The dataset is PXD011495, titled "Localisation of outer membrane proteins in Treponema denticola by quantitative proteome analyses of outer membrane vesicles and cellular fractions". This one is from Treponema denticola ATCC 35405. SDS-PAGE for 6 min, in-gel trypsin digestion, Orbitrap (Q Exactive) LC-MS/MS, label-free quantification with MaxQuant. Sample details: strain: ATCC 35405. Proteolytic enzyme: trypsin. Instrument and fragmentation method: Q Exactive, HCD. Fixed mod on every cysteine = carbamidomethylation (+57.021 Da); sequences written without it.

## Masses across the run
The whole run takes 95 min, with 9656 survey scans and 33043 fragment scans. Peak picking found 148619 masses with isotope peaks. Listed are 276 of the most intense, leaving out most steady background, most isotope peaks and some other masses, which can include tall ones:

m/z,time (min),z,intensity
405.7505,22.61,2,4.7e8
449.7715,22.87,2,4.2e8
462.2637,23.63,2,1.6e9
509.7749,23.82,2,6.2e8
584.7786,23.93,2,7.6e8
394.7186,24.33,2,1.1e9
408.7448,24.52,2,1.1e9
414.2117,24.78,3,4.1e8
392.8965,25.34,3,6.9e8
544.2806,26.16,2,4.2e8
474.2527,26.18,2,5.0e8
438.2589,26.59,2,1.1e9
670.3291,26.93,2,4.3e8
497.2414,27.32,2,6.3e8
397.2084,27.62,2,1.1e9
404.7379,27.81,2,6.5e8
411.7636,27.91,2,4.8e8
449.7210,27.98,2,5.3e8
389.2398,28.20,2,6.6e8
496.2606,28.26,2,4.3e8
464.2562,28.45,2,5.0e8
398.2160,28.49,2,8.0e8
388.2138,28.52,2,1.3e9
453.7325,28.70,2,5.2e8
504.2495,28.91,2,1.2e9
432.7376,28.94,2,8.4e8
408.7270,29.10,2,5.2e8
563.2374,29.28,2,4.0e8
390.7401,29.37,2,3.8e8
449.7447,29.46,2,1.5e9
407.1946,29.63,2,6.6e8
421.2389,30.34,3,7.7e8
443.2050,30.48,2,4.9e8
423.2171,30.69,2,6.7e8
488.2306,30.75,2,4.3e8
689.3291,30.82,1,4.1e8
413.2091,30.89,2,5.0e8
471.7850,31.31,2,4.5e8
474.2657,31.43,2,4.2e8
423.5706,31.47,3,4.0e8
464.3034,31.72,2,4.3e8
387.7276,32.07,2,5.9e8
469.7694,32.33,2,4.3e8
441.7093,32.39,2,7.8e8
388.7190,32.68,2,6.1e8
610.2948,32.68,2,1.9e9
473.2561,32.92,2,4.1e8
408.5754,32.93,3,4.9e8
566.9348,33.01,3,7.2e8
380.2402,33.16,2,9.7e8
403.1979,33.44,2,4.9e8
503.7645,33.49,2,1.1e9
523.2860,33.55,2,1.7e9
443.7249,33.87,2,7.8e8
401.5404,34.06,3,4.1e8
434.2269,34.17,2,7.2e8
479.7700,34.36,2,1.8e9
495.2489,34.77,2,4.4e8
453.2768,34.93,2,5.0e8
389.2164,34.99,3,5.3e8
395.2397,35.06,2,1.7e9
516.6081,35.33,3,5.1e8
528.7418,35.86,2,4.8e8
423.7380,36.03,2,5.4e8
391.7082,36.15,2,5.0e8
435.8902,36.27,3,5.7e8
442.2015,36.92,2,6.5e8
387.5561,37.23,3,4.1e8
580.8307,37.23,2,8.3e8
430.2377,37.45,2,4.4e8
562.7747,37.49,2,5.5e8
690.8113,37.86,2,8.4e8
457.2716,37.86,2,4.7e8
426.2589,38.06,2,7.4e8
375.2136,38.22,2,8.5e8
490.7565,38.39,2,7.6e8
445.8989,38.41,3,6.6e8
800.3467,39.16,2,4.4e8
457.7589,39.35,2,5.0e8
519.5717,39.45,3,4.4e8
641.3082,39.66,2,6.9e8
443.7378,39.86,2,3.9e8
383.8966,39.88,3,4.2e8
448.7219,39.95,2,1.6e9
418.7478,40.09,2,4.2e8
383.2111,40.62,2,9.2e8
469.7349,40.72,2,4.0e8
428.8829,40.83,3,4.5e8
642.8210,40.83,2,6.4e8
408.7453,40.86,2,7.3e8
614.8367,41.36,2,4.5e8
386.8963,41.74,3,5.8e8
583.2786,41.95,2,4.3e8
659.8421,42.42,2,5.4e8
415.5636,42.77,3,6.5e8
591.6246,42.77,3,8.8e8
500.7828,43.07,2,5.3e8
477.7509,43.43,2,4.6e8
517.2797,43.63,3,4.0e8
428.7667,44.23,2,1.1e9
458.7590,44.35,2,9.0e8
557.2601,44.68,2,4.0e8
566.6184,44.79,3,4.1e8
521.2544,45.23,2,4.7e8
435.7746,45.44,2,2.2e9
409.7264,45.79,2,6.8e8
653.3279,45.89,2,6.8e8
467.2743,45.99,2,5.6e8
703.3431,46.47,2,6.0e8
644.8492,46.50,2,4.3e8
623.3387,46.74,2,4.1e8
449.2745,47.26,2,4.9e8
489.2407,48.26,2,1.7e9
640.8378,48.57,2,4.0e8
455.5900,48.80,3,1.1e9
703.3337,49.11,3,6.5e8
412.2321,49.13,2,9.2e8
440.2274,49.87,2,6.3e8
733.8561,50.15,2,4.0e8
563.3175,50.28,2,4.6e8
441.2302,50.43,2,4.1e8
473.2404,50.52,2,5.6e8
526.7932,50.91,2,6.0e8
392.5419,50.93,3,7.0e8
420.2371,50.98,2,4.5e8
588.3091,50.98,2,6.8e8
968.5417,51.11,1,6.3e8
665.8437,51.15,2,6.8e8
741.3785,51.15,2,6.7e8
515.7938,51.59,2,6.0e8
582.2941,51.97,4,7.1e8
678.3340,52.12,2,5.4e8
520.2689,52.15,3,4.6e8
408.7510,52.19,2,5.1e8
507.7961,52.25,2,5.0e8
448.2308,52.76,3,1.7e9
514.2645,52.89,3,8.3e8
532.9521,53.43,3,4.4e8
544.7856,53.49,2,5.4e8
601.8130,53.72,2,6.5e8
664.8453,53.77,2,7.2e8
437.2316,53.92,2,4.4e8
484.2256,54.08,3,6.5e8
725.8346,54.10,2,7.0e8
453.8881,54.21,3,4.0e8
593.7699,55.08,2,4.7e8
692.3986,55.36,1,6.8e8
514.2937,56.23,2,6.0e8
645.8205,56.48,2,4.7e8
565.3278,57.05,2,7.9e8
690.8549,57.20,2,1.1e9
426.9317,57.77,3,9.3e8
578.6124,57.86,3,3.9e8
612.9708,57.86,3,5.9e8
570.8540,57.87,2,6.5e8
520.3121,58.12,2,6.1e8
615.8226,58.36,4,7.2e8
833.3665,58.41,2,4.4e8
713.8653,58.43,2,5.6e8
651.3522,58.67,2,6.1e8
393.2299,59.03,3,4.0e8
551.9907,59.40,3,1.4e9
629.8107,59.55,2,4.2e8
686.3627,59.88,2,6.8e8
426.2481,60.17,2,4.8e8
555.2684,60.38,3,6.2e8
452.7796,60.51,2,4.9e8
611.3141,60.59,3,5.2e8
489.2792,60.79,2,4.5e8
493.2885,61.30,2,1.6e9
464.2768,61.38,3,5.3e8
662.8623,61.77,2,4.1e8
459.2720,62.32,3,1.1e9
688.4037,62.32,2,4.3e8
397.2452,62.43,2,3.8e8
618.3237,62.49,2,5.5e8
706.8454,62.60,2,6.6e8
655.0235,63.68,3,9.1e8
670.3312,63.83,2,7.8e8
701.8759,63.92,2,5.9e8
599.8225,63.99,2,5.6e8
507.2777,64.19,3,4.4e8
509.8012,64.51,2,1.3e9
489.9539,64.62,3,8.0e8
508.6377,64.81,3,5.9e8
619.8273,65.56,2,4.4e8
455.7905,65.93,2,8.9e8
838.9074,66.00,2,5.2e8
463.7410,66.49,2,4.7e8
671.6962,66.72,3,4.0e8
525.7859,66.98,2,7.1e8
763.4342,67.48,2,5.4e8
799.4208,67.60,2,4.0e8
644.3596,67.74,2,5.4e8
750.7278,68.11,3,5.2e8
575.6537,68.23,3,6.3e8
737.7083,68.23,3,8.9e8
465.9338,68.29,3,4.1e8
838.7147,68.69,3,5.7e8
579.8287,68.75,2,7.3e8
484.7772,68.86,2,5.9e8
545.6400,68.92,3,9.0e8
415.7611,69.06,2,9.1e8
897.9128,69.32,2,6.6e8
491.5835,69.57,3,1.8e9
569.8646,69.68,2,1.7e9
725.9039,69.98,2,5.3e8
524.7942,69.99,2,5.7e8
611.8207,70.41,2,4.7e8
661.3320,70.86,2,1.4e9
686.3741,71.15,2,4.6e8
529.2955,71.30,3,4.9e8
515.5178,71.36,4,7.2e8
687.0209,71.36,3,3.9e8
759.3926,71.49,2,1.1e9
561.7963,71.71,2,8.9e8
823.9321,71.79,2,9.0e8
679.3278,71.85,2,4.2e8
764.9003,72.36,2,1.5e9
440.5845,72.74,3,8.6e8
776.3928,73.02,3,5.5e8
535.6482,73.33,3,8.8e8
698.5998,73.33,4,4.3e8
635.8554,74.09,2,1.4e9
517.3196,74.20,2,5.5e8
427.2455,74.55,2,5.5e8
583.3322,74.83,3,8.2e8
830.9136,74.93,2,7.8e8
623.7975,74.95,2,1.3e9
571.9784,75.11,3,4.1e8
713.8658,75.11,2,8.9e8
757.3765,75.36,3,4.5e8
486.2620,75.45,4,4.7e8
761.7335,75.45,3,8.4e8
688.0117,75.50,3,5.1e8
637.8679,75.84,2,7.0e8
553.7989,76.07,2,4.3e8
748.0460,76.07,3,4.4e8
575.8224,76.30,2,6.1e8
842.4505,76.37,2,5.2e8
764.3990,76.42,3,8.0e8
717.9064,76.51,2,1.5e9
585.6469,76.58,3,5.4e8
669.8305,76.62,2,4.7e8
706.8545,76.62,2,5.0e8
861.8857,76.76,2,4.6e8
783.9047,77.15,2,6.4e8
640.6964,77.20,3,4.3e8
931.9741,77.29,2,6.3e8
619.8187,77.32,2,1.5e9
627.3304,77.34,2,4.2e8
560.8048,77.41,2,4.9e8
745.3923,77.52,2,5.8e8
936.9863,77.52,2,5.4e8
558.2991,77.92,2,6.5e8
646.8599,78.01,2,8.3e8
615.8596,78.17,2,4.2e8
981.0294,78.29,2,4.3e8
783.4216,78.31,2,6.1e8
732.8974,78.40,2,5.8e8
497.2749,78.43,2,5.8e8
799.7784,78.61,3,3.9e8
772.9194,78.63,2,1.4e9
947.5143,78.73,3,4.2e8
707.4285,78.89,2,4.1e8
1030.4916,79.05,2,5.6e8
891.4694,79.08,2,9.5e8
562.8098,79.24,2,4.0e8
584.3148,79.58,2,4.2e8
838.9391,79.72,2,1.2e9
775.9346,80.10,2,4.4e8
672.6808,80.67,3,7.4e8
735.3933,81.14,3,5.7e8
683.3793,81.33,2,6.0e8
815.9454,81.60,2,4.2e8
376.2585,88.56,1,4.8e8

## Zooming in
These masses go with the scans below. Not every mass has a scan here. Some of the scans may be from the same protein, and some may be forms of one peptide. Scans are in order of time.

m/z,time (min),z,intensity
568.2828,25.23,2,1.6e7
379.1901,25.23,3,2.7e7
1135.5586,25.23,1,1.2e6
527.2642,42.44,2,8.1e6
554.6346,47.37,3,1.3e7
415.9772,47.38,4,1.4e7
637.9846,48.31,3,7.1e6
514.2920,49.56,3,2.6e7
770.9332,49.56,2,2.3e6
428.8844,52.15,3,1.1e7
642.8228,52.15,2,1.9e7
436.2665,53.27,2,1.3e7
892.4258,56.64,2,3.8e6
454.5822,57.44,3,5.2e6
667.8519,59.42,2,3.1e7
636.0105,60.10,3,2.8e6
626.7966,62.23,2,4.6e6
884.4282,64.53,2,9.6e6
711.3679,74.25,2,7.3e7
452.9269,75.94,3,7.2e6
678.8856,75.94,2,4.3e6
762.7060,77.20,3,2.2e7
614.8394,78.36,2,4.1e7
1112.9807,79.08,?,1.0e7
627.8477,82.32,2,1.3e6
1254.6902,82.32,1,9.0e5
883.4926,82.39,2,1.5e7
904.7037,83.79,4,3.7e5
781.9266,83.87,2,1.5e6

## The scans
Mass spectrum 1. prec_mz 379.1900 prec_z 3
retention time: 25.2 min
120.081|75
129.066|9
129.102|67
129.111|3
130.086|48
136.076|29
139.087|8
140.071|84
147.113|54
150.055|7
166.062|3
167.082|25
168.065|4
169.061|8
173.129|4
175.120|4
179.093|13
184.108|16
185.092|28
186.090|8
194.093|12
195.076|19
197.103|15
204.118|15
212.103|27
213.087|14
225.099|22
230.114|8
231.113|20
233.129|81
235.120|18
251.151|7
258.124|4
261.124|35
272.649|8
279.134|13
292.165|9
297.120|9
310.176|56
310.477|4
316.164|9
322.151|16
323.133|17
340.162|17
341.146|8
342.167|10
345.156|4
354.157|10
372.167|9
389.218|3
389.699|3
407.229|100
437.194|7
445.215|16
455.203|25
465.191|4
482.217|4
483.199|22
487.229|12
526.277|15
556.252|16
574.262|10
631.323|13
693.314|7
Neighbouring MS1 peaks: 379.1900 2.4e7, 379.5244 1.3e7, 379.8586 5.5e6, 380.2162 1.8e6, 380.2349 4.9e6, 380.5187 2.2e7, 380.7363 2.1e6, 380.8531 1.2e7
Likeliest peptide: QTQFSHPYK, 99%
Fragment matches:
F immonium: 120.081
y1-H2O: 129.102
y1-NH3: 130.086
Y immonium: 136.076
y1: 147.113
int SH-CO: 197.103
y3^2: 204.118
b2-H2O: 212.103
b2-NH3: 213.087
int SH: 225.099
b2: 230.114
int PY-CO: 233.129
int HP: 235.120
int PY: 261.124
y4^2: 272.649
y2-H2O: 292.165
y2: 310.176
y5^2: 316.164
int SHP: 322.151
b3-H2O: 340.162
b3-NH3: 341.146
int FSH-H2O: 354.157
int FSH: 372.167
y3-H2O: 389.218
y6^2: 389.699
y3: 407.229
y7-NH3^2: 445.215
b4-H2O: 487.229
y4-H2O: 526.277
b5-H2O: 574.262
y5: 631.323

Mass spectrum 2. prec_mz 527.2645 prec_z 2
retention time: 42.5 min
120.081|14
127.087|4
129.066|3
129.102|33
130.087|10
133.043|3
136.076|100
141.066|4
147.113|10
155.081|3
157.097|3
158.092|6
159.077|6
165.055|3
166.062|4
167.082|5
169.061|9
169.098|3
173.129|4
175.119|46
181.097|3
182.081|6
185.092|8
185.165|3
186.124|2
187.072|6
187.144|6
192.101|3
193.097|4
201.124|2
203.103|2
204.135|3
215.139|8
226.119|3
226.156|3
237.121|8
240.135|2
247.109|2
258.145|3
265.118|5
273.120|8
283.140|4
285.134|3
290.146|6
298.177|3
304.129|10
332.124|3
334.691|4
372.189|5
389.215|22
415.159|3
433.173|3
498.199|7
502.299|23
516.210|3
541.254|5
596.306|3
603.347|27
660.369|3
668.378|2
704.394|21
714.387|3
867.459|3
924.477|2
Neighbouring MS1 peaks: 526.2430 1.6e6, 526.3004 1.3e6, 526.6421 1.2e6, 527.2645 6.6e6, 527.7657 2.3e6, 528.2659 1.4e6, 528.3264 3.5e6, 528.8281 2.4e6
Likeliest peptide: EGYTTIVDR, 99%
Fragment matches:
Y immonium: 136.076
y1-NH3: 158.092
a2: 159.077
b2-H2O: 169.061
y1: 175.119
int TT-H2O: 185.092
b2: 187.072
int TI-CO: 187.144
int TT: 203.103
int TI: 215.139
int YT-CO: 237.121
int YT-H2O: 247.109
int YT: 265.118
y2-NH3: 273.120
y2: 290.146
b3-H2O: 332.124
y3-NH3: 372.189
y3: 389.215
b4-H2O: 433.173
y4: 502.299
y5: 603.347
y6: 704.394
y7: 867.459
y8: 924.477

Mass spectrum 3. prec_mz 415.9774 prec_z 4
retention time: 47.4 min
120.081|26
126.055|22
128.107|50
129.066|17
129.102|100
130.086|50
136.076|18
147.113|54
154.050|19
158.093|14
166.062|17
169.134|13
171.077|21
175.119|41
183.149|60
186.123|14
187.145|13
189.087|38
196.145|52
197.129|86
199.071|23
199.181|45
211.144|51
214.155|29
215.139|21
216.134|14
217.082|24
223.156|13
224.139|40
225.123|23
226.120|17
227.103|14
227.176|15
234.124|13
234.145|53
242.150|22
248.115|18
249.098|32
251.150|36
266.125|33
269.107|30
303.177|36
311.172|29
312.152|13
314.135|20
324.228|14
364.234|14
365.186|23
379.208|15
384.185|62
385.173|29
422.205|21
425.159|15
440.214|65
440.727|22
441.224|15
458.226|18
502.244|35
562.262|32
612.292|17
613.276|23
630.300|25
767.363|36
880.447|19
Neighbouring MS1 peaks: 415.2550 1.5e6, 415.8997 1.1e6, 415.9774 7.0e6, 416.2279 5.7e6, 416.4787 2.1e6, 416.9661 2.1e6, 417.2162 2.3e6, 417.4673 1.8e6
Likeliest peptide: QLSEPLILHQHMSK, 99%
Fragment matches:
y1-H2O: 129.102
y1-NH3: 130.086
y1: 147.113
a2: 214.155
y2-H2O: 216.134
b2-H2O: 224.139
b2-NH3: 225.123
y2: 234.145
b2: 242.150
b3-H2O: 311.172
b3-NH3: 312.152
int SEP: 314.135
int PLI: 324.228
int ILH: 364.234
y3: 365.186
int LHQ: 379.208
y6^2: 384.185
b4-H2O: 440.214
y7^2: 440.727
b4: 458.226
y4: 502.244
y5-H2O: 612.292
y5-NH3: 613.276
y5: 630.300
y6: 767.363
y7: 880.447

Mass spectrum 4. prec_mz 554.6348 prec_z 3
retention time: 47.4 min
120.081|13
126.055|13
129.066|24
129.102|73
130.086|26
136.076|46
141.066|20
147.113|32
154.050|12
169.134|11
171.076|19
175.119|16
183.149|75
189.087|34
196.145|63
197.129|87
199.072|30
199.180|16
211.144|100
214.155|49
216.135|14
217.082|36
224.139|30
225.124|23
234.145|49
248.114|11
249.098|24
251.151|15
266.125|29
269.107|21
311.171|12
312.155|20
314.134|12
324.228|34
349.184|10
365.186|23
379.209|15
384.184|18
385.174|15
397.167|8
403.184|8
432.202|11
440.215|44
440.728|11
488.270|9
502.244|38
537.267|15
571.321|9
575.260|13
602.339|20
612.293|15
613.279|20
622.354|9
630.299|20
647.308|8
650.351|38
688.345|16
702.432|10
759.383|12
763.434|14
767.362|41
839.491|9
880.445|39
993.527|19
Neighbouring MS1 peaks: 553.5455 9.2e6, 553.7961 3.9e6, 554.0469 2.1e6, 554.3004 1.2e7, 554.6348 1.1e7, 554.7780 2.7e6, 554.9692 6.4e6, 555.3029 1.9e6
Likeliest peptide: QLSEPLILHQHMSK at M+1, 99%
Fragment matches:
y1-H2O: 129.102
y1-NH3: 130.086
y1: 147.113
a2: 214.155
y2-H2O: 216.135
b2-H2O: 224.139
b2-NH3: 225.124
y2: 234.145
b3-H2O: 311.171
b3-NH3: 312.155
int SEP: 314.134
int PLI: 324.228
y3: 365.186
int LHQ: 379.209
y6^2: 384.184
int QHM: 397.167
int HQH: 403.184
b4-H2O: 440.215
y7^2: 440.728
y8-H2O^2: 488.270
y4: 502.244
b5-H2O: 537.267
b10-H2O^2: 571.321
y10^2: 602.339
y5-H2O: 612.293
y5-NH3: 613.279
y5: 630.299
b6-H2O: 650.351
int PLILHQ: 702.432
b7-H2O: 763.434
y6: 767.362
y7: 880.445
y8: 993.527

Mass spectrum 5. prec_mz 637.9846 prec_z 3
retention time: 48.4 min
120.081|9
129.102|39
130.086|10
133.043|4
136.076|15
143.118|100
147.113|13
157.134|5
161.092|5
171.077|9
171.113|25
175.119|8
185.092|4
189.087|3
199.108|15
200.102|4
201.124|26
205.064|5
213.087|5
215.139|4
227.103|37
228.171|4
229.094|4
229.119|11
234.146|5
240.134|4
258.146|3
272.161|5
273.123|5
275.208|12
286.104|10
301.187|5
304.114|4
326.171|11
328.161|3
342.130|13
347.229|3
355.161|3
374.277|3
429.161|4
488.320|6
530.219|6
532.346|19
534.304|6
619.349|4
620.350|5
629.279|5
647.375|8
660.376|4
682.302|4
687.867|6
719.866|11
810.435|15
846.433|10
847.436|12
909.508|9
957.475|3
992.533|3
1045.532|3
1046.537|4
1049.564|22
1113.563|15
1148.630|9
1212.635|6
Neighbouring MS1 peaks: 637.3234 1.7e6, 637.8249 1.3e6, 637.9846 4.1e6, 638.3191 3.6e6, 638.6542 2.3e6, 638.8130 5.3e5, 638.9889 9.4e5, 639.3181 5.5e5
Likeliest peptide: GITSDPEVGM[Oxidation]VYDGTVKK, 99%
Fragment matches:
y1-H2O: 129.102
y1-NH3: 130.086
Y immonium: 136.076
a2: 143.118
y1: 147.113
int TS-CO: 161.092
int TS-H2O: 171.077
b2: 171.113
int DP-CO: 185.092
int TS: 189.087
int PE-CO: 199.108
int TV: 201.124
int GM[Oxidation]: 205.064
int DP: 213.087
int IT: 215.139
int PE: 227.103
int VK: 228.171
int EV: 229.119
int GTV-H2O: 240.134
int GTV: 258.146
b3: 272.161
y2: 275.208
int TSD-H2O: 286.104
int TSD: 304.114
int PEV: 326.171
int DPE: 342.130
y3: 374.277
int SDPE: 429.161
y5: 532.346
y6: 647.375
b7-H2O: 682.302
y13-CH4SO^2: 687.867
y13^2: 719.866
y7: 810.435
y8: 909.508
y10-CH4SO: 1049.564
y10: 1113.563
y11-CH4SO: 1148.630
y11: 1212.635

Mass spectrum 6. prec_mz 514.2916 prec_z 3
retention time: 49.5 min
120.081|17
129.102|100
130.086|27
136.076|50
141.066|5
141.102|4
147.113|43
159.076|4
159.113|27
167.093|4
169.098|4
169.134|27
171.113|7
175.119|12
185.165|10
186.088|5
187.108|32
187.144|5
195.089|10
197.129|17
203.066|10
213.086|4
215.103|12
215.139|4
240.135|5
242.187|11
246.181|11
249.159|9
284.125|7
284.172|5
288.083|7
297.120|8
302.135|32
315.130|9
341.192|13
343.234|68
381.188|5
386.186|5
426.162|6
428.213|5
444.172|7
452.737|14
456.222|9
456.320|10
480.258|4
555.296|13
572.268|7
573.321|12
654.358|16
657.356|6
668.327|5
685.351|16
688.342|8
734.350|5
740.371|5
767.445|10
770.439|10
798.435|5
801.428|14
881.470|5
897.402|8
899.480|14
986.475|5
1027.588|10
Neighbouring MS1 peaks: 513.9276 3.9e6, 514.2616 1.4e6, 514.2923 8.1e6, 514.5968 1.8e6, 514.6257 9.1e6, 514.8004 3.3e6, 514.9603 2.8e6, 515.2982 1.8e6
Likeliest peptide: VSDVLKEGQEIPVK, 99%
Fragment matches:
y1-H2O: 129.102
y1-NH3: 130.086
y1: 147.113
a2: 159.113
b2-H2O: 169.098
b2: 187.108
y2: 246.181
b3-H2O: 284.125
int EGQ-H2O: 297.120
b3: 302.135
int EGQ: 315.130
y3: 343.234
int GQEI: 428.213
int EGQE: 444.172
y4: 456.320
y7: 770.439
y8-H2O: 881.470
y8: 899.480
y9: 1027.588

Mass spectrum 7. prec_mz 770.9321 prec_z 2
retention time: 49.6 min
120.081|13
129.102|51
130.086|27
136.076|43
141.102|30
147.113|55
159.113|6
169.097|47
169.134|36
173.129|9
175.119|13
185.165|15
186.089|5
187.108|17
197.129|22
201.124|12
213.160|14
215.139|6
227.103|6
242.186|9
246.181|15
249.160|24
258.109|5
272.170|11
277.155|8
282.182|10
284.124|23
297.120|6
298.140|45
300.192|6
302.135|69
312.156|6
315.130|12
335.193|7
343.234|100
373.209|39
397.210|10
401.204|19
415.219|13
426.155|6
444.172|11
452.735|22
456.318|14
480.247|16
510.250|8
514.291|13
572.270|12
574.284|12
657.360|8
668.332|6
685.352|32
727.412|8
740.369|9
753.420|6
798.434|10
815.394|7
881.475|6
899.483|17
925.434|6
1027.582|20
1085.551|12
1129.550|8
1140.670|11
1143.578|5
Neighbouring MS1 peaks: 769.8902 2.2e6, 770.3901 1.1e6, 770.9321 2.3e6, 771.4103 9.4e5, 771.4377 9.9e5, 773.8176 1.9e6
The same neutral mass as scan 6, in a different charge state and at about the same time. Shared peaks include scan 6's b2, b3, y1, y2, y3, y4, y8 and y9.
Likeliest peptide: VSDVLKEGQEIPVK, 99%
Fragment matches:
y1-H2O: 129.102
y1-NH3: 130.086
y1: 147.113
a2: 159.113
b2-H2O: 169.097
int PV-CO: 169.134
int GQ: 186.089
b2: 187.108
int PV: 197.129
int LK: 242.186
y2: 246.181
int QE: 258.109
b3-H2O: 284.124
int EGQ-H2O: 297.120
b3: 302.135
int EGQ: 315.130
y3: 343.234
b4: 401.204
int SDVL: 415.219
int EGQE: 444.172
y4: 456.318
b5: 514.291
b7-H2O: 753.420
y8-H2O: 881.475
y8: 899.483
y9: 1027.582
b10: 1085.551
y10: 1140.670
Probably co-isolated: VLSLAQEQVGGSPEK/2 at m/z 771.41, with b2 213.160, b3 300.192, y3 373.209, y6 574.284, y11 1129.550

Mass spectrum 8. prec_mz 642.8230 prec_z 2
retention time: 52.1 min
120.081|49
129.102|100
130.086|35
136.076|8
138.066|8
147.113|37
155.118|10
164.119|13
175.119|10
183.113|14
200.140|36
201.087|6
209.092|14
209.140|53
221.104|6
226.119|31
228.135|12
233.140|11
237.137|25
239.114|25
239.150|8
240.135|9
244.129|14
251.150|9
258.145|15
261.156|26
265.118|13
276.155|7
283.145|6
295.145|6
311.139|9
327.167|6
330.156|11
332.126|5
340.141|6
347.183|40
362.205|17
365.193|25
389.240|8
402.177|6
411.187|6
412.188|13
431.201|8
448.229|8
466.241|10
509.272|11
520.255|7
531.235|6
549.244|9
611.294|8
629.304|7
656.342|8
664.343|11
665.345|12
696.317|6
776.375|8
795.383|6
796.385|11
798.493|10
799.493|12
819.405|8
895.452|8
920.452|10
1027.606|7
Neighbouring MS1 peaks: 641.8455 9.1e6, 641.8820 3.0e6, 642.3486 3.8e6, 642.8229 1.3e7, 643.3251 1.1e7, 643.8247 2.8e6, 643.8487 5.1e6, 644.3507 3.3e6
Likeliest peptide: NLHTYFFTNK, 99%
Fragment matches:
F immonium: 120.081
y1-H2O: 129.102
y1-NH3: 130.086
Y immonium: 136.076
y1: 147.113
a2: 200.140
int HT-H2O: 221.104
b2: 228.135
int HT: 239.114
y2-NH3: 244.129
int LH: 251.150
y2: 261.156
int TY: 265.118
int YF-CO: 283.145
int FF: 295.145
int YF: 311.139
b3-H2O: 347.183
y3: 362.205
b3: 365.193
int HTY: 402.177
int TYF: 412.188
b4-H2O: 448.229
b4: 466.241
y4: 509.272
y8-H2O^2: 520.255
int HTYF: 549.244
b5-H2O: 611.294
b5: 629.304
y5: 656.342
b6: 776.375
y6: 819.405
y7: 920.452

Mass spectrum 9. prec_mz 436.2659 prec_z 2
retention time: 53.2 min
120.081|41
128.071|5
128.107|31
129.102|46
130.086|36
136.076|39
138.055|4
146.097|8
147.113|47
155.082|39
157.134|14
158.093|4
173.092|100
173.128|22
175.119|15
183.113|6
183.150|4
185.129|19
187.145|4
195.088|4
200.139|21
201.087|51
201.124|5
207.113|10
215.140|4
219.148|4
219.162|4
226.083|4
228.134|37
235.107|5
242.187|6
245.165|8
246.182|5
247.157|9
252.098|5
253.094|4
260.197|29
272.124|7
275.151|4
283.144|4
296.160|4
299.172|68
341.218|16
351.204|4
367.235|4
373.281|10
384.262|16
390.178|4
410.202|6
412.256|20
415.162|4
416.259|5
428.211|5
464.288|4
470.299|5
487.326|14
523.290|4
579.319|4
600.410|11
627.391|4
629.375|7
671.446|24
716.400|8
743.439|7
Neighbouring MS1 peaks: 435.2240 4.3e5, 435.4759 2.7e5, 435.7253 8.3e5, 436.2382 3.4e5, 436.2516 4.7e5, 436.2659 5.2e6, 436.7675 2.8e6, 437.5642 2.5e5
Likeliest peptide: AEALNILK, 99%
Fragment matches:
y1-H2O: 129.102
y1-NH3: 130.086
y1: 147.113
a2: 173.092
b2: 201.087
y2-H2O: 242.187
y2: 260.197
b3: 272.124
int ALN: 299.172
int LNI: 341.218
y3: 373.281
int ALNI: 412.256
int EALN: 428.211
y4-NH3: 470.299
y4: 487.326
y5: 600.410
y6: 671.446

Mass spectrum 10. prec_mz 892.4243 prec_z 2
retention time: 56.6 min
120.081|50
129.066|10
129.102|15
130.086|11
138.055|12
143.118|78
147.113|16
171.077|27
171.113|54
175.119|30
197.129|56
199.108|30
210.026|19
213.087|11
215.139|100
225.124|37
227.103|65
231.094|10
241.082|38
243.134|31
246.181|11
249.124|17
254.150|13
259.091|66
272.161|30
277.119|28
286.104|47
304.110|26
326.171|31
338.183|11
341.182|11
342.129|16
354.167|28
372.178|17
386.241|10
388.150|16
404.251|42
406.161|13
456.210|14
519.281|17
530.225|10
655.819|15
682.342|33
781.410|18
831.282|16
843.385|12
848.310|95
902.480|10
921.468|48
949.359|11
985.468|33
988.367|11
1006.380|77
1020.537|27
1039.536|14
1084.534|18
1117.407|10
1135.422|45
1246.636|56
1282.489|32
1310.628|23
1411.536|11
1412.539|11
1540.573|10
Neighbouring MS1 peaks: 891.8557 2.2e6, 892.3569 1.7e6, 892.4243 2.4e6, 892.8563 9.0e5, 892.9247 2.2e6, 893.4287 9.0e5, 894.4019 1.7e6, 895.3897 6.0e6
Against scan 5, this peptide measures about 128.10 Da lighter. Recurring here: that scan's b2, b3 and y1. Shifted by that mass: scan 5's y3 to 246.181 (y2 here), y5 to 404.251 (y4 here), y6 to 519.281 (y5 here), y7 to 682.342 (y6 here), y8 to 781.410 (y7 here).
Likeliest peptide: GITSDPEVGM[Oxidation]VYDGTVK, 99%
Fragment matches:
y1-H2O: 129.102
y1-NH3: 130.086
a2: 143.118
y1: 147.113
b2: 171.113
y2: 246.181
b3-H2O: 254.150
b3: 272.161
int PEV: 326.171
b4-H2O: 341.182
int DPE: 342.129
y4-H2O: 386.241
y4: 404.251
b5-H2O: 456.210
y5: 519.281
int PEVGM[Oxidation]: 530.225
y12^2: 655.819
y6: 682.342
y7: 781.410
y9-CH4SO: 921.468
y9: 985.468
y10-CH4SO: 1020.537
y10: 1084.534
y12-CH4SO: 1246.636
y12: 1310.628

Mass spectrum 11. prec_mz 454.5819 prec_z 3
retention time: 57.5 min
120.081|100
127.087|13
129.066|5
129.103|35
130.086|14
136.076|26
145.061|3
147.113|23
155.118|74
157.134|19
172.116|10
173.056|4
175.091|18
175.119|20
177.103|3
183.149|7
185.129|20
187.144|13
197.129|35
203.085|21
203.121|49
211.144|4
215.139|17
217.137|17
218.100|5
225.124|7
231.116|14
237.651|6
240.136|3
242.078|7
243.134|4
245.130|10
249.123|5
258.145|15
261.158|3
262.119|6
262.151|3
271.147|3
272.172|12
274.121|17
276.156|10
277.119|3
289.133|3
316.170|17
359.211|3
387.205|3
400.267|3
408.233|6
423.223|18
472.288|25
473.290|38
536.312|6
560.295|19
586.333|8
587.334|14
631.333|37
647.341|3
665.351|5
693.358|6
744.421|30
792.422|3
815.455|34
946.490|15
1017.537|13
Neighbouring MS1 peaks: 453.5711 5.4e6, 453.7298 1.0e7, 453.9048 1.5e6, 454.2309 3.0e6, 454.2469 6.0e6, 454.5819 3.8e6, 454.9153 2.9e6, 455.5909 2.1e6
Likeliest peptide: VMIAMALACKPR at M+1, 99%
Fragment matches:
y1: 175.119
a2: 203.121
b2: 231.116
y2: 272.172
int AMA: 274.121
y5^2: 316.170
int IAMA: 387.205
y3: 400.267
y7^2: 408.233
y4: 560.295
y5: 631.333
y6: 744.421
y7: 815.455
y8: 946.490
y9: 1017.537

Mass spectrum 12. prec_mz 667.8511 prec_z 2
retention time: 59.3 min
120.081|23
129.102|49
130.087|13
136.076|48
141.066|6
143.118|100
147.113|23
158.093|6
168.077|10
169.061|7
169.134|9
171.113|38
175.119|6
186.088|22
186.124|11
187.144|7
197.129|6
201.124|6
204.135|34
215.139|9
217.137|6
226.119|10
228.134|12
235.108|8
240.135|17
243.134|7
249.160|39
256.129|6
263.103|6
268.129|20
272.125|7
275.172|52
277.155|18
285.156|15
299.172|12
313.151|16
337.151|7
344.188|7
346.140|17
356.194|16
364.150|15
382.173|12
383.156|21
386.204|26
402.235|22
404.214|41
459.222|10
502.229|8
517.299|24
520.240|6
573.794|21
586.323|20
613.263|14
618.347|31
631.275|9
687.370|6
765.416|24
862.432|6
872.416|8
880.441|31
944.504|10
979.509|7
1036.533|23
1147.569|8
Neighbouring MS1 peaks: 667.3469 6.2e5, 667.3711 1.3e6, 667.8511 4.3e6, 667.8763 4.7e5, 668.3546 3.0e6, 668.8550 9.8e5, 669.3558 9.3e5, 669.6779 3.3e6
Likeliest peptide: AVQGVDFTIEAGK, 99%
Fragment matches:
F immonium: 120.081
y1-H2O: 129.102
y1-NH3: 130.087
a2: 143.118
y1: 147.113
int QG-CO: 158.093
b2: 171.113
int QG: 186.088
y2-H2O: 186.124
int TI-CO: 187.144
int TI-H2O: 197.129
y2: 204.135
int TI: 215.139
int VQ: 228.134
int DF-CO: 235.108
int IE: 243.134
int DF: 263.103
int GVD: 272.125
y3: 275.172
int VQG: 285.156
b3: 299.172
int DFT-H2O: 346.140
b4: 356.194
int DFT: 364.150
y4-H2O: 386.204
y4: 404.214
y5: 517.299
y11-H2O^2: 573.794
y6: 618.347
y7: 765.416
y8-H2O: 862.432
y8: 880.441
y9: 979.509
y10: 1036.533
y11-NH3: 1147.569
Probably co-isolated: IYISGLTPSPSAK/2 at m/z 667.37, with b2 277.155, y4 402.235, y6 586.323, y7 687.370, y10 944.504

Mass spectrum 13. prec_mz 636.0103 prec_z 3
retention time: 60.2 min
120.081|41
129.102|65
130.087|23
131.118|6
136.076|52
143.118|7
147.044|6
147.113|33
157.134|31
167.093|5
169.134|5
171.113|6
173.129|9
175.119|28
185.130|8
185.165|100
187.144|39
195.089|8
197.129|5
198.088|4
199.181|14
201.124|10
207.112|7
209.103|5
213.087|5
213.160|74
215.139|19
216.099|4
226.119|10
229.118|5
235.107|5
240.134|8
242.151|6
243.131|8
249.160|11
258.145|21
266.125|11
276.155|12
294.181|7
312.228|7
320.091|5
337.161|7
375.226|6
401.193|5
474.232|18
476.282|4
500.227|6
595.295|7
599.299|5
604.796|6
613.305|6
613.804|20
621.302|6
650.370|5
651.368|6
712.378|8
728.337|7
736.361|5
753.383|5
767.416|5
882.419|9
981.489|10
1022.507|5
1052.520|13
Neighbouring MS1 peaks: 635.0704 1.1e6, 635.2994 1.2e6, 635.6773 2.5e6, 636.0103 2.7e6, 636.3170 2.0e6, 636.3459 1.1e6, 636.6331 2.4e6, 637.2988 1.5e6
Likeliest peptide: VLVLYAGHAVEYNTVEK at M+1, 99%
Fragment matches:
y1-H2O: 129.102
y1-NH3: 130.087
Y immonium: 136.076
int AV-CO: 143.118
y1: 147.113
int GH-CO: 167.093
int AV: 171.113
int TV-CO: 173.129
a2: 185.165
int GH: 195.089
int NT-H2O: 198.088
int TV: 201.124
int YA-CO: 207.112
int HA: 209.103
b2: 213.160
int NT: 216.099
int VE: 229.118
int YA: 235.107
y2-H2O: 258.145
int AGH: 266.125
y2: 276.155
b3: 312.228
int AGHA: 337.161
y3: 375.226
y10^2: 595.295
y6-NH3: 736.361
y6: 753.383
y7: 882.419
y8: 981.489
y9: 1052.520

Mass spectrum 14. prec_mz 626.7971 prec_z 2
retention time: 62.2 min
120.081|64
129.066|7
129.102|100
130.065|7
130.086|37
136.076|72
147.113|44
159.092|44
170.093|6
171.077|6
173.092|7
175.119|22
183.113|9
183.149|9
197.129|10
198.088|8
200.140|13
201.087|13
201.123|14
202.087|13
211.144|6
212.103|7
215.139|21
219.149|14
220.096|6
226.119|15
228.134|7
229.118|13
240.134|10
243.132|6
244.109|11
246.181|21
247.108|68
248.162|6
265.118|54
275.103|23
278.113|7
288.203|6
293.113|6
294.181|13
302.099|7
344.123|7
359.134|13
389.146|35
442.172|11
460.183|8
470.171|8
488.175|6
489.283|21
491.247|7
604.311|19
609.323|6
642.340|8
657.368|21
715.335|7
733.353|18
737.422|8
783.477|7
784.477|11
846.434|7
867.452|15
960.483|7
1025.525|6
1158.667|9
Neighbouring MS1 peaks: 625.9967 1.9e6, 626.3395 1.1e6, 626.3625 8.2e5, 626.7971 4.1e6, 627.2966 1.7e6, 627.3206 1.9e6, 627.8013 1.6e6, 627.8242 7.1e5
Likeliest peptide: EYNLEDGWVK, 99%
Fragment matches:
y1-H2O: 129.102
y1-NH3: 130.086
Y immonium: 136.076
y1: 147.113
W immonium: 159.092
y2: 246.181
a2: 265.118
b2-H2O: 275.103
b2: 293.113
int EDG: 302.099
int DGW: 359.134
b3-H2O: 389.146
int EDGW: 488.175
y4: 489.283
y5: 604.311
y6-H2O: 715.335
y6: 733.353
y7: 846.434
y8: 960.483

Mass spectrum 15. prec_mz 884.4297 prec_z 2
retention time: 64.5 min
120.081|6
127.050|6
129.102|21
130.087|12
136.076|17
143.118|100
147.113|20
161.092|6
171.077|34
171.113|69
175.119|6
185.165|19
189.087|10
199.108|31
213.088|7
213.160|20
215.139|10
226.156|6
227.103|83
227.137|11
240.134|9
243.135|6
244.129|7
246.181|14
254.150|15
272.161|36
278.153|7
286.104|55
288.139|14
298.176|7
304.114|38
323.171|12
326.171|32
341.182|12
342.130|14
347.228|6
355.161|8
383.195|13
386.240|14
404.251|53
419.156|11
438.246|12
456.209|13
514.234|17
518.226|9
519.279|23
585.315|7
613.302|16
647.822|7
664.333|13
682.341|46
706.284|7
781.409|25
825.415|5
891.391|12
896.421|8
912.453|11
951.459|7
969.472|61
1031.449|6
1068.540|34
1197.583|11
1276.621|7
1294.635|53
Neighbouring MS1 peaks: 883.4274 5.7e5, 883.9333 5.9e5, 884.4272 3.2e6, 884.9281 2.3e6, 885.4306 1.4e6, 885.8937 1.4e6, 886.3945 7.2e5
Compared with scan 10, this peptide measures about 15.99 Da lighter. The peaks in common include scan 10's b2, b3, y1, y2, y4, y5, y6 and y7. Shifted by that mass, divided by the ion's charge: scan 10's y9 to 969.472, y10 to 1068.540, y12 to 1294.635, y12^2 to 647.822.
Likeliest peptide: GITSDPEVGMVYDGTVK, 99%
Fragment matches:
y1-H2O: 129.102
y1-NH3: 130.087
Y immonium: 136.076
a2: 143.118
y1: 147.113
int TS-CO: 161.092
int TS-H2O: 171.077
b2: 171.113
int TS: 189.087
int PE-CO: 199.108
int DP: 213.088
int IT: 215.139
int PE: 227.103
y2: 246.181
b3-H2O: 254.150
b3: 272.161
int TSD-H2O: 286.104
int VGM: 288.139
int TSD: 304.114
int PEV: 326.171
b4-H2O: 341.182
int DPE: 342.130
y3: 347.228
int PEVG: 383.195
y4-H2O: 386.240
y4: 404.251
b5-H2O: 456.209
int PEVGM: 514.234
y5: 519.279
int PEVGMV: 613.302
y12^2: 647.822
y6-H2O: 664.333
y6: 682.341
y7: 781.409
y8: 912.453
y9-H2O: 951.459
y9: 969.472
y10: 1068.540
y11: 1197.583
y12-H2O: 1276.621
y12: 1294.635

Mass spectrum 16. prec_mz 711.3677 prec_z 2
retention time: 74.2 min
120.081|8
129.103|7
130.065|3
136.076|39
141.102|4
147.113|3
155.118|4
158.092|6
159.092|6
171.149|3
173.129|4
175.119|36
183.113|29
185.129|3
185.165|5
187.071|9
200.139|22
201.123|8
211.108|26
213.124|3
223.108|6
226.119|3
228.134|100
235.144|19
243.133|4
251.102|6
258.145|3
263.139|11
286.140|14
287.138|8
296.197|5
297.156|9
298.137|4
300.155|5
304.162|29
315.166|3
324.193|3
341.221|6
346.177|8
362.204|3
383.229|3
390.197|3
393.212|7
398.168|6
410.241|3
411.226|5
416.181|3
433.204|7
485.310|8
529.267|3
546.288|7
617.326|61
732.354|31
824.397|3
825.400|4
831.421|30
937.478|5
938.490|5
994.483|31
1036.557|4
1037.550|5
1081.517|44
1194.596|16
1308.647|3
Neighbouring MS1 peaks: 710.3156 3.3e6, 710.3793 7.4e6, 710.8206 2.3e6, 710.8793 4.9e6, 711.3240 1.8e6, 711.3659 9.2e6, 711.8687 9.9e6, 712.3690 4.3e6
Likeliest peptide: LNLSYVDALEER, 99%
Fragment matches:
Y immonium: 136.076
y1-NH3: 158.092
int LS-CO: 173.129
y1: 175.119
int LS-H2O: 183.113
int AL: 185.129
int DA: 187.071
a2: 200.139
int LS: 201.123
b2-NH3: 211.108
int SY-CO: 223.108
b2: 228.134
int YV-CO: 235.144
int LE: 243.133
int SY: 251.102
int YV: 263.139
int VDA: 286.140
y2-NH3: 287.138
int NLS-H2O: 297.156
int DAL: 300.155
y2: 304.162
int NLS: 315.166
b3-NH3: 324.193
b3: 341.221
b4-H2O: 410.241
b4-NH3: 411.226
y3-NH3: 416.181
y3: 433.204
y4-NH3: 529.267
y4: 546.288
y5: 617.326
y6: 732.354
y7: 831.421
y8: 994.483
y9: 1081.517
y10: 1194.596
y11: 1308.647

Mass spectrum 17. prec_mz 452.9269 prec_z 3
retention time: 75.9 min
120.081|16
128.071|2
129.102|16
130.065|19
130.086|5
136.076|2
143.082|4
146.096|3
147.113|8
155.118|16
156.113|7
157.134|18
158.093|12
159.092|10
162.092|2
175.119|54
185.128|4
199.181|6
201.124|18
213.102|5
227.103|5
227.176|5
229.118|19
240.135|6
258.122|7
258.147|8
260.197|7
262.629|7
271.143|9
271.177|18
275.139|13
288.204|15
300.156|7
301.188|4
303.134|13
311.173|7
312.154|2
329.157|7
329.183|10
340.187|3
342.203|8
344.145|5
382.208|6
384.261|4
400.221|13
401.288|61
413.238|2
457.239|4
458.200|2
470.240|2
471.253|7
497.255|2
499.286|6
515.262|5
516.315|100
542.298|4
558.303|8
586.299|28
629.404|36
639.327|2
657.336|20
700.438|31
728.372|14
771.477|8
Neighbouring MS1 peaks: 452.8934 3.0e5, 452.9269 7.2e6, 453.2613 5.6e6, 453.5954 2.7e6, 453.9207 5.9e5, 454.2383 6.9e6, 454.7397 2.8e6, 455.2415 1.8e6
Likeliest peptide: KEAWAAAIDLLR, 99%
Fragment matches:
int AA: 143.082
int AI-CO: 157.134
y1-NH3: 158.093
W immonium: 159.092
y1: 175.119
int AI: 185.128
int LL-CO: 199.181
int ID-CO: 201.124
int LL: 227.176
int ID: 229.118
b2-H2O: 240.135
int AW: 258.122
b2: 258.147
y2-NH3: 271.177
y2: 288.204
int AID: 300.156
a3: 301.188
b3-H2O: 311.173
b3-NH3: 312.154
b3: 329.183
int IDL: 342.203
y3-NH3: 384.261
y3: 401.288
int AIDL: 413.238
b4-H2O: 497.255
y4-NH3: 499.286
b4: 515.262
y4: 516.315
a5: 558.303
b5: 586.299
y5: 629.404
b6-H2O: 639.327
b6: 657.336
y6: 700.438
b7: 728.372
y7: 771.477

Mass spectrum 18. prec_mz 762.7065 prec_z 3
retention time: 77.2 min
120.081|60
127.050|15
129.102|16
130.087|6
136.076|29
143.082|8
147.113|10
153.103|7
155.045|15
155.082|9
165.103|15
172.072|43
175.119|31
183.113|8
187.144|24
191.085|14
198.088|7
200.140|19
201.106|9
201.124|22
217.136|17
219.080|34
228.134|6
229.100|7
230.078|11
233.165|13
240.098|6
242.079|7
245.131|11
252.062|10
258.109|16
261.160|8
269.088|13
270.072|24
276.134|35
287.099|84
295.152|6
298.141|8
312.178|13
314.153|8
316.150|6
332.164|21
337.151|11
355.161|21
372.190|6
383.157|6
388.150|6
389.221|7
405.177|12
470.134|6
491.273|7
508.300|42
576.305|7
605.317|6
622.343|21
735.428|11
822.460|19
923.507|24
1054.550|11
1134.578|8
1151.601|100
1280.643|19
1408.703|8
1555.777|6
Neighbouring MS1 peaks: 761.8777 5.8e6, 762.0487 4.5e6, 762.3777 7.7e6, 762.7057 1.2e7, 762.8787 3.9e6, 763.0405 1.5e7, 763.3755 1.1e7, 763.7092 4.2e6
Likeliest peptide: GNDISMIFQEPMTSLNPVHR, 99%
Fragment matches:
F immonium: 120.081
b2-NH3: 155.045
b2: 172.072
y1: 175.119
int IS-H2O: 183.113
int SM-CO: 191.085
int LN-CO: 200.140
int PM-CO: 201.106
int IS: 201.124
int MI-CO: 217.136
int SM: 219.080
int LN: 228.134
int PM: 229.100
int ND: 230.078
int IF-CO: 233.165
int QE-H2O: 240.098
int MI: 245.131
int QE: 258.109
int IF: 261.160
b3-H2O: 269.088
b3-NH3: 270.072
int FQ: 276.134
b3: 287.099
y2-NH3: 295.152
int DIS-H2O: 298.141
y2: 312.178
int ISM-H2O: 314.153
int DIS: 316.150
int ISM: 332.164
int QEP-H2O: 337.151
int QEP: 355.161
b4-NH3: 383.157
int IFQ: 389.221
int FQE: 405.177
y4-NH3: 491.273
y4: 508.300
y10^2: 576.305
y5-NH3: 605.317
y5: 622.343
y6: 735.428
y7: 822.460
y8: 923.507
y9: 1054.550
y10-NH3: 1134.578
y10: 1151.601
y11: 1280.643
y12: 1408.703
y13: 1555.777

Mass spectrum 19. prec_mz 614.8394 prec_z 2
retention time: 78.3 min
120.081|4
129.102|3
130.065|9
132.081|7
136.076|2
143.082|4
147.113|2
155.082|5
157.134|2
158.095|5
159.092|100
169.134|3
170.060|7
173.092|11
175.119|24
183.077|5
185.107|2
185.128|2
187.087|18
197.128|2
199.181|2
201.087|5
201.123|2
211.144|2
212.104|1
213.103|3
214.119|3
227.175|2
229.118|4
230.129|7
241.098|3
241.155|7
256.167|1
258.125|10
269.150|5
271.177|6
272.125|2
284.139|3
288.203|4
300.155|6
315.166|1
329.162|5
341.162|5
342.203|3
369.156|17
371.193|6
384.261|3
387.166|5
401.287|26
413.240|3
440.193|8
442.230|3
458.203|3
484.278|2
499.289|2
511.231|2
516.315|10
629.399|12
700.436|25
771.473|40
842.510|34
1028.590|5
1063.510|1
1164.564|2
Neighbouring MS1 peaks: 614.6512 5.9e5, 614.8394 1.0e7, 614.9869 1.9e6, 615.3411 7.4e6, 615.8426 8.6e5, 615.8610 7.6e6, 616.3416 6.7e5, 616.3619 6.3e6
Against scan 17, the neutral mass is about 128.09 Da lighter. Recurring here: scan 17's y1, y2, y3, y4, y5, y6 and y7. Shifted by that mass: that scan's b3 to 201.087 (b2 here), b4 to 387.166 (b3 here), b5 to 458.203 (b4 here).
Likeliest peptide: EAWAAAIDLLR, 99%
Fragment matches:
int AA: 143.082
int AI-CO: 157.134
W immonium: 159.092
a2: 173.092
y1: 175.119
b2-H2O: 183.077
int AI: 185.128
int LL-CO: 199.181
b2: 201.087
int ID-CO: 201.123
int AAA: 214.119
int LL: 227.175
int ID: 229.118
int AW-CO: 230.129
int AAI: 256.167
int AW: 258.125
y2-NH3: 271.177
y2: 288.203
int AID: 300.155
int AWA: 329.162
int IDL: 342.203
b3-H2O: 369.156
int AAID: 371.193
y3-NH3: 384.261
b3: 387.166
y3: 401.287
int AIDL: 413.240
b4-H2O: 440.193
b4: 458.203
y4-NH3: 499.289
b5-H2O: 511.231
y4: 516.315
y5: 629.399
y6: 700.436
y7: 771.473
y8: 842.510
y9: 1028.590

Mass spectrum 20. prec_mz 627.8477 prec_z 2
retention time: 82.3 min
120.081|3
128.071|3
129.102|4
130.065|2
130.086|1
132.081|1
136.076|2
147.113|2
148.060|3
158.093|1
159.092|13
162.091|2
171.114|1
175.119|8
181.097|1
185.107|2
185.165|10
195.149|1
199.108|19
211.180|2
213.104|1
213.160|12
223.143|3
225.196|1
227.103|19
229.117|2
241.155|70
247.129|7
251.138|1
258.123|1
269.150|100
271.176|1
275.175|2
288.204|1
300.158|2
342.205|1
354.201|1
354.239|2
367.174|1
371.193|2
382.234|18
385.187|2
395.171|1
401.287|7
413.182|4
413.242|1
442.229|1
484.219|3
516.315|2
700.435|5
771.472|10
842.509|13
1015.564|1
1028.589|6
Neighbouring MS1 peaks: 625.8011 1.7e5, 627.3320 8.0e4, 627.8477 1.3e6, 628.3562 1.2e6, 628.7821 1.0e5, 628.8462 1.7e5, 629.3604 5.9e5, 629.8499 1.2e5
Relative to scan 19, this peptide measures about 26.02 Da heavier. Shared peaks include scan 19's y1, y2, y3, y4, y6, y7, y8 and y9. Shifted by that mass: that scan's b2 to 227.103, b3 to 413.182, b4 to 484.219.
Likeliest peptide: [Delta:H(2)C(2)]-EAWAAAIDLLR, 90%
Fragment matches:
a1: 128.071
y1-NH3: 158.093
W immonium: 159.092
y1: 175.119
a2: 199.108
b2: 227.103
y2-NH3: 271.176
y2: 288.204
int AID: 300.158
y6-NH3^2: 342.205
int AAID: 371.193
a3: 385.187
b3-H2O: 395.171
y3: 401.287
b3: 413.182
y8-NH3^2: 413.242
b4: 484.219
y4: 516.315
y6: 700.435
y7: 771.472
y8: 842.509
y9: 1028.589

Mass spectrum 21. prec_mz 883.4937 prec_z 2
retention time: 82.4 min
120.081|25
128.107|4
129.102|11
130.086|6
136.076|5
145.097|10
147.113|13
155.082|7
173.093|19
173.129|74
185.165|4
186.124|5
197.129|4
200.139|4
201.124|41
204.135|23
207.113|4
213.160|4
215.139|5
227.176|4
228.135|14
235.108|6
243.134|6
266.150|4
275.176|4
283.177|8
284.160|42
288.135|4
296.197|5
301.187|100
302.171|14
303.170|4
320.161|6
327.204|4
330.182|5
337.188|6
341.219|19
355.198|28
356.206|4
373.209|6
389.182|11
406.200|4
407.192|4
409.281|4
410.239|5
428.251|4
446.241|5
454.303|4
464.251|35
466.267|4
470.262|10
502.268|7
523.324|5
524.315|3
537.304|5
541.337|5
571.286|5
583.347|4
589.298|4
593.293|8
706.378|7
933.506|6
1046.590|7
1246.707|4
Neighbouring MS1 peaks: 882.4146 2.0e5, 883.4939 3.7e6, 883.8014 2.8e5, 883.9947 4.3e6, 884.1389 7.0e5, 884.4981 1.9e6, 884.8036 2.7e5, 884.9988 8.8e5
Likeliest peptide: SITAFSILNLLEYPGK, 99%
Fragment matches:
F immonium: 120.081
y1-H2O: 129.102
y1-NH3: 130.086
Y immonium: 136.076
int TA-CO: 145.097
y1: 147.113
int PG: 155.082
int TA: 173.093
a2: 173.129
y2-H2O: 186.124
int IT-H2O: 197.129
int LN-CO: 200.139
b2: 201.124
y2: 204.135
int FS-CO: 207.113
int IT: 215.139
int IL: 227.176
int LN: 228.135
int FS: 235.108
int LE: 243.134
y3-H2O: 283.177
b3-H2O: 284.160
y3: 301.187
b3: 302.171
int TAF: 320.161
int ILN: 341.219
b4-H2O: 355.198
b4: 373.209
int LEY: 406.200
int TAFS: 407.192
int SILN: 428.251
y4-H2O: 446.241
int ILNL: 454.303
y4: 464.251
int NLLE: 470.262
b5-H2O: 502.268
b6-H2O: 589.298
y5: 593.293
y6: 706.378
y8: 933.506
y9: 1046.590
y11: 1246.707

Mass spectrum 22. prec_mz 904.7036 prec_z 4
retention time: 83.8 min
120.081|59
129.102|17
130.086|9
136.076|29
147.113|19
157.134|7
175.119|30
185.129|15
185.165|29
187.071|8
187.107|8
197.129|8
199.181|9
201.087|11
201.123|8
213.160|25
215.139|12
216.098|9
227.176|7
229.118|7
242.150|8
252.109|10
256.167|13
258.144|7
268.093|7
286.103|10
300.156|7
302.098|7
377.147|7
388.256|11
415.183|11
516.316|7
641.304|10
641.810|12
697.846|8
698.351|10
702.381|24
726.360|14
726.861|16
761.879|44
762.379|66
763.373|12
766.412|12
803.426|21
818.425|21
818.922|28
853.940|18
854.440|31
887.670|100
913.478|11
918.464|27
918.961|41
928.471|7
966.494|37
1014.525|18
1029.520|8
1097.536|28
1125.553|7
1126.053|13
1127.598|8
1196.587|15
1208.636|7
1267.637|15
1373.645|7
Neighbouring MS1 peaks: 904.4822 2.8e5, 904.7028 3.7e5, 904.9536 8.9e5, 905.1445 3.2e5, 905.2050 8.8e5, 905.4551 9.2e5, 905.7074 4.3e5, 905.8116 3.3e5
Likeliest peptide: HNTAIMFITHDLGAIAELADDVAVMYTGEIVER, 99%
Fragment matches:
F immonium: 120.081
Y immonium: 136.076
y1: 175.119
int LGA: 242.150
b2: 252.109
int AIA: 256.167
int LAD: 300.156
int ADD: 302.098
int LADD: 415.183
y4: 516.316
b11^2: 641.304
b11^2 iso1: 641.810
b12^2: 697.846
b12^2 iso1: 698.351
y6: 702.381
b13^2: 726.360
b13^2 iso1: 726.861
b14^2: 761.879
b14^2 iso1: 762.379
y7: 803.426
b15^2: 818.425
b15^2 iso1: 818.922
b16^2: 853.940
b16^2 iso1: 854.440
b17^2: 918.464
b17^2 iso1: 918.961
b8: 928.471
y8: 966.494
b9: 1029.520
y9: 1097.536
b21^2: 1125.553
b21^2 iso1: 1126.053
y10: 1196.587
y11: 1267.637

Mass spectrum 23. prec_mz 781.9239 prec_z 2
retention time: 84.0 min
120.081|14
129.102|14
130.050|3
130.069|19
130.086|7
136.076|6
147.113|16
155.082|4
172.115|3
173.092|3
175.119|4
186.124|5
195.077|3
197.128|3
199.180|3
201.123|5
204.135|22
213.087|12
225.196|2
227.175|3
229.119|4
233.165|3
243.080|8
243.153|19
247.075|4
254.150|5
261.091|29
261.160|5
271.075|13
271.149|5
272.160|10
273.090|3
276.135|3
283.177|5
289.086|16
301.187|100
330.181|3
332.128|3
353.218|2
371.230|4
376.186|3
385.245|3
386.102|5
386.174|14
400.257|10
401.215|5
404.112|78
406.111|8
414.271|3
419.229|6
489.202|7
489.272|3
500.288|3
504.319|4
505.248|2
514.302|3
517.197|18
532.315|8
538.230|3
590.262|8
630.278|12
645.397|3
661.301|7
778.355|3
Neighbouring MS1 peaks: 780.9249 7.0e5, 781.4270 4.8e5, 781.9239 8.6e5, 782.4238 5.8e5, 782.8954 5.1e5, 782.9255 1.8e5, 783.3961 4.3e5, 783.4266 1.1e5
Likeliest peptide: [Delta:H(2)C(2)]-IMDFGAFVEILPGK, 90%
Fragment matches:
F immonium: 120.081
y1-H2O: 129.102
y1-NH3: 130.086
y1: 147.113
y2-H2O: 186.124
y2: 204.135
a2: 243.153
b2: 271.149
int FGA: 276.135
y3-H2O: 283.177
y3: 301.187
int FVE: 376.186
b3: 386.174
y4: 414.271
int FVEI: 489.272
b5: 590.262
b6: 661.301

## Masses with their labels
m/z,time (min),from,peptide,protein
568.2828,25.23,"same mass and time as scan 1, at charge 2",QTQFSHPYK,"Oligopeptide/dipeptide ABC transporter, ATP-binding protein (F7IU52)"
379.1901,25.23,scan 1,QTQFSHPYK,"Oligopeptide/dipeptide ABC transporter, ATP-binding protein (F7IU52)"
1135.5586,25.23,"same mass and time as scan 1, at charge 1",QTQFSHPYK,"Oligopeptide/dipeptide ABC transporter, ATP-binding protein (F7IU52)"
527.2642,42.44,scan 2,EGYTTIVDR,"Oligopeptide/dipeptide ABC transporter, ATP-binding protein (Q73N83)"
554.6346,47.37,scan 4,QLSEPLILHQHMSK at M+1,"Oligopeptide/dipeptide ABC transporter, ATP-binding protein (F7IU52)"
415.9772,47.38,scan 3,QLSEPLILHQHMSK,"Oligopeptide/dipeptide ABC transporter, ATP-binding protein (F7IU52)"
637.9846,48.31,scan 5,GITSDPEVGM[Oxidation]VYDGTVKK,pnp
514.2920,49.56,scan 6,VSDVLKEGQEIPVK,pnp
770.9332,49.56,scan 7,VSDVLKEGQEIPVK,pnp
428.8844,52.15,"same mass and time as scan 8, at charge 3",NLHTYFFTNK,"Oligopeptide/dipeptide ABC transporter, ATP-binding protein (F7IU52)"
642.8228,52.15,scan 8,NLHTYFFTNK,"Oligopeptide/dipeptide ABC transporter, ATP-binding protein (F7IU52)"
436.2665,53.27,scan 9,AEALNILK,"Oligopeptide/dipeptide ABC transporter, ATP-binding protein (Q73N83)"
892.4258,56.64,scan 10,GITSDPEVGM[Oxidation]VYDGTVK,pnp
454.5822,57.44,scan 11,VMIAMALACKPR at M+1,"Oligopeptide/dipeptide ABC transporter, ATP-binding protein (F7IU52)"
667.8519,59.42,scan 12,AVQGVDFTIEAGK,"Oligopeptide/dipeptide ABC transporter, ATP-binding protein (F7IU52)"
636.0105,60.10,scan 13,VLVLYAGHAVEYNTVEK at M+1,"Oligopeptide/dipeptide ABC transporter, ATP-binding protein (Q73N83)"
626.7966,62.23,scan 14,EYNLEDGWVK,"Oligopeptide/dipeptide ABC transporter, ATP-binding protein (Q73N83)"
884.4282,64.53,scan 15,GITSDPEVGMVYDGTVK,pnp
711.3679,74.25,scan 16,LNLSYVDALEER,pnp
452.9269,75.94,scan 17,KEAWAAAIDLLR,"Oligopeptide/dipeptide ABC transporter, ATP-binding protein (F7IU52)"
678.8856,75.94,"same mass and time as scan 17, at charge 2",KEAWAAAIDLLR,"Oligopeptide/dipeptide ABC transporter, ATP-binding protein (F7IU52)"
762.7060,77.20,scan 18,GNDISMIFQEPMTSLNPVHR,"Oligopeptide/dipeptide ABC transporter, ATP-binding protein (F7IU52)"
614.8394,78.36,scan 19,EAWAAAIDLLR,"Oligopeptide/dipeptide ABC transporter, ATP-binding protein (F7IU52)"
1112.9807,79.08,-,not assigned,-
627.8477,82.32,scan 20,[Delta:H(2)C(2)]-EAWAAAIDLLR,"Oligopeptide/dipeptide ABC transporter, ATP-binding protein (F7IU52)"
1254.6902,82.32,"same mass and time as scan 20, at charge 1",[Delta:H(2)C(2)]-EAWAAAIDLLR,"Oligopeptide/dipeptide ABC transporter, ATP-binding protein (F7IU52)"
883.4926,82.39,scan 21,SITAFSILNLLEYPGK,"Oligopeptide/dipeptide ABC transporter, ATP-binding protein (F7IU52)"
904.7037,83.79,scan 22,HNTAIMFITHDLGAIAELADDVAVMYTGEIVER,"Oligopeptide/dipeptide ABC transporter, ATP-binding protein (F7IU52)"
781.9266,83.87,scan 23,[Delta:H(2)C(2)]-IMDFGAFVEILPGK,pnp

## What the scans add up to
- Scans 1, 3, 4, 8, 11, 12, 17, 18, 19, 20, 21 and 22: 10 peptides of Oligopeptide/dipeptide ABC transporter, ATP-binding protein (TDE_1068, F7IU52). These scans cover residues 10-19, 24-36, 49-64, 90-109, 113-138, 164-175, 205-237 and 247-255 of its 330 residues.
- Scans 2, 9, 13 and 14: 4 peptides of Oligopeptide/dipeptide ABC transporter, ATP-binding protein (TDE_1272, Q73N83). These scans cover residues 18-26, 130-137, 225-241 and 305-314 of its 328 residues.
- Scans 5, 6, 7, 10, 15, 16 and 23: 5 peptides of Polyribonucleotide nucleotidyltransferase (pnp, Q73NW1). These scans cover residues 614-645, 662-675 and 685-696 of its 698 residues.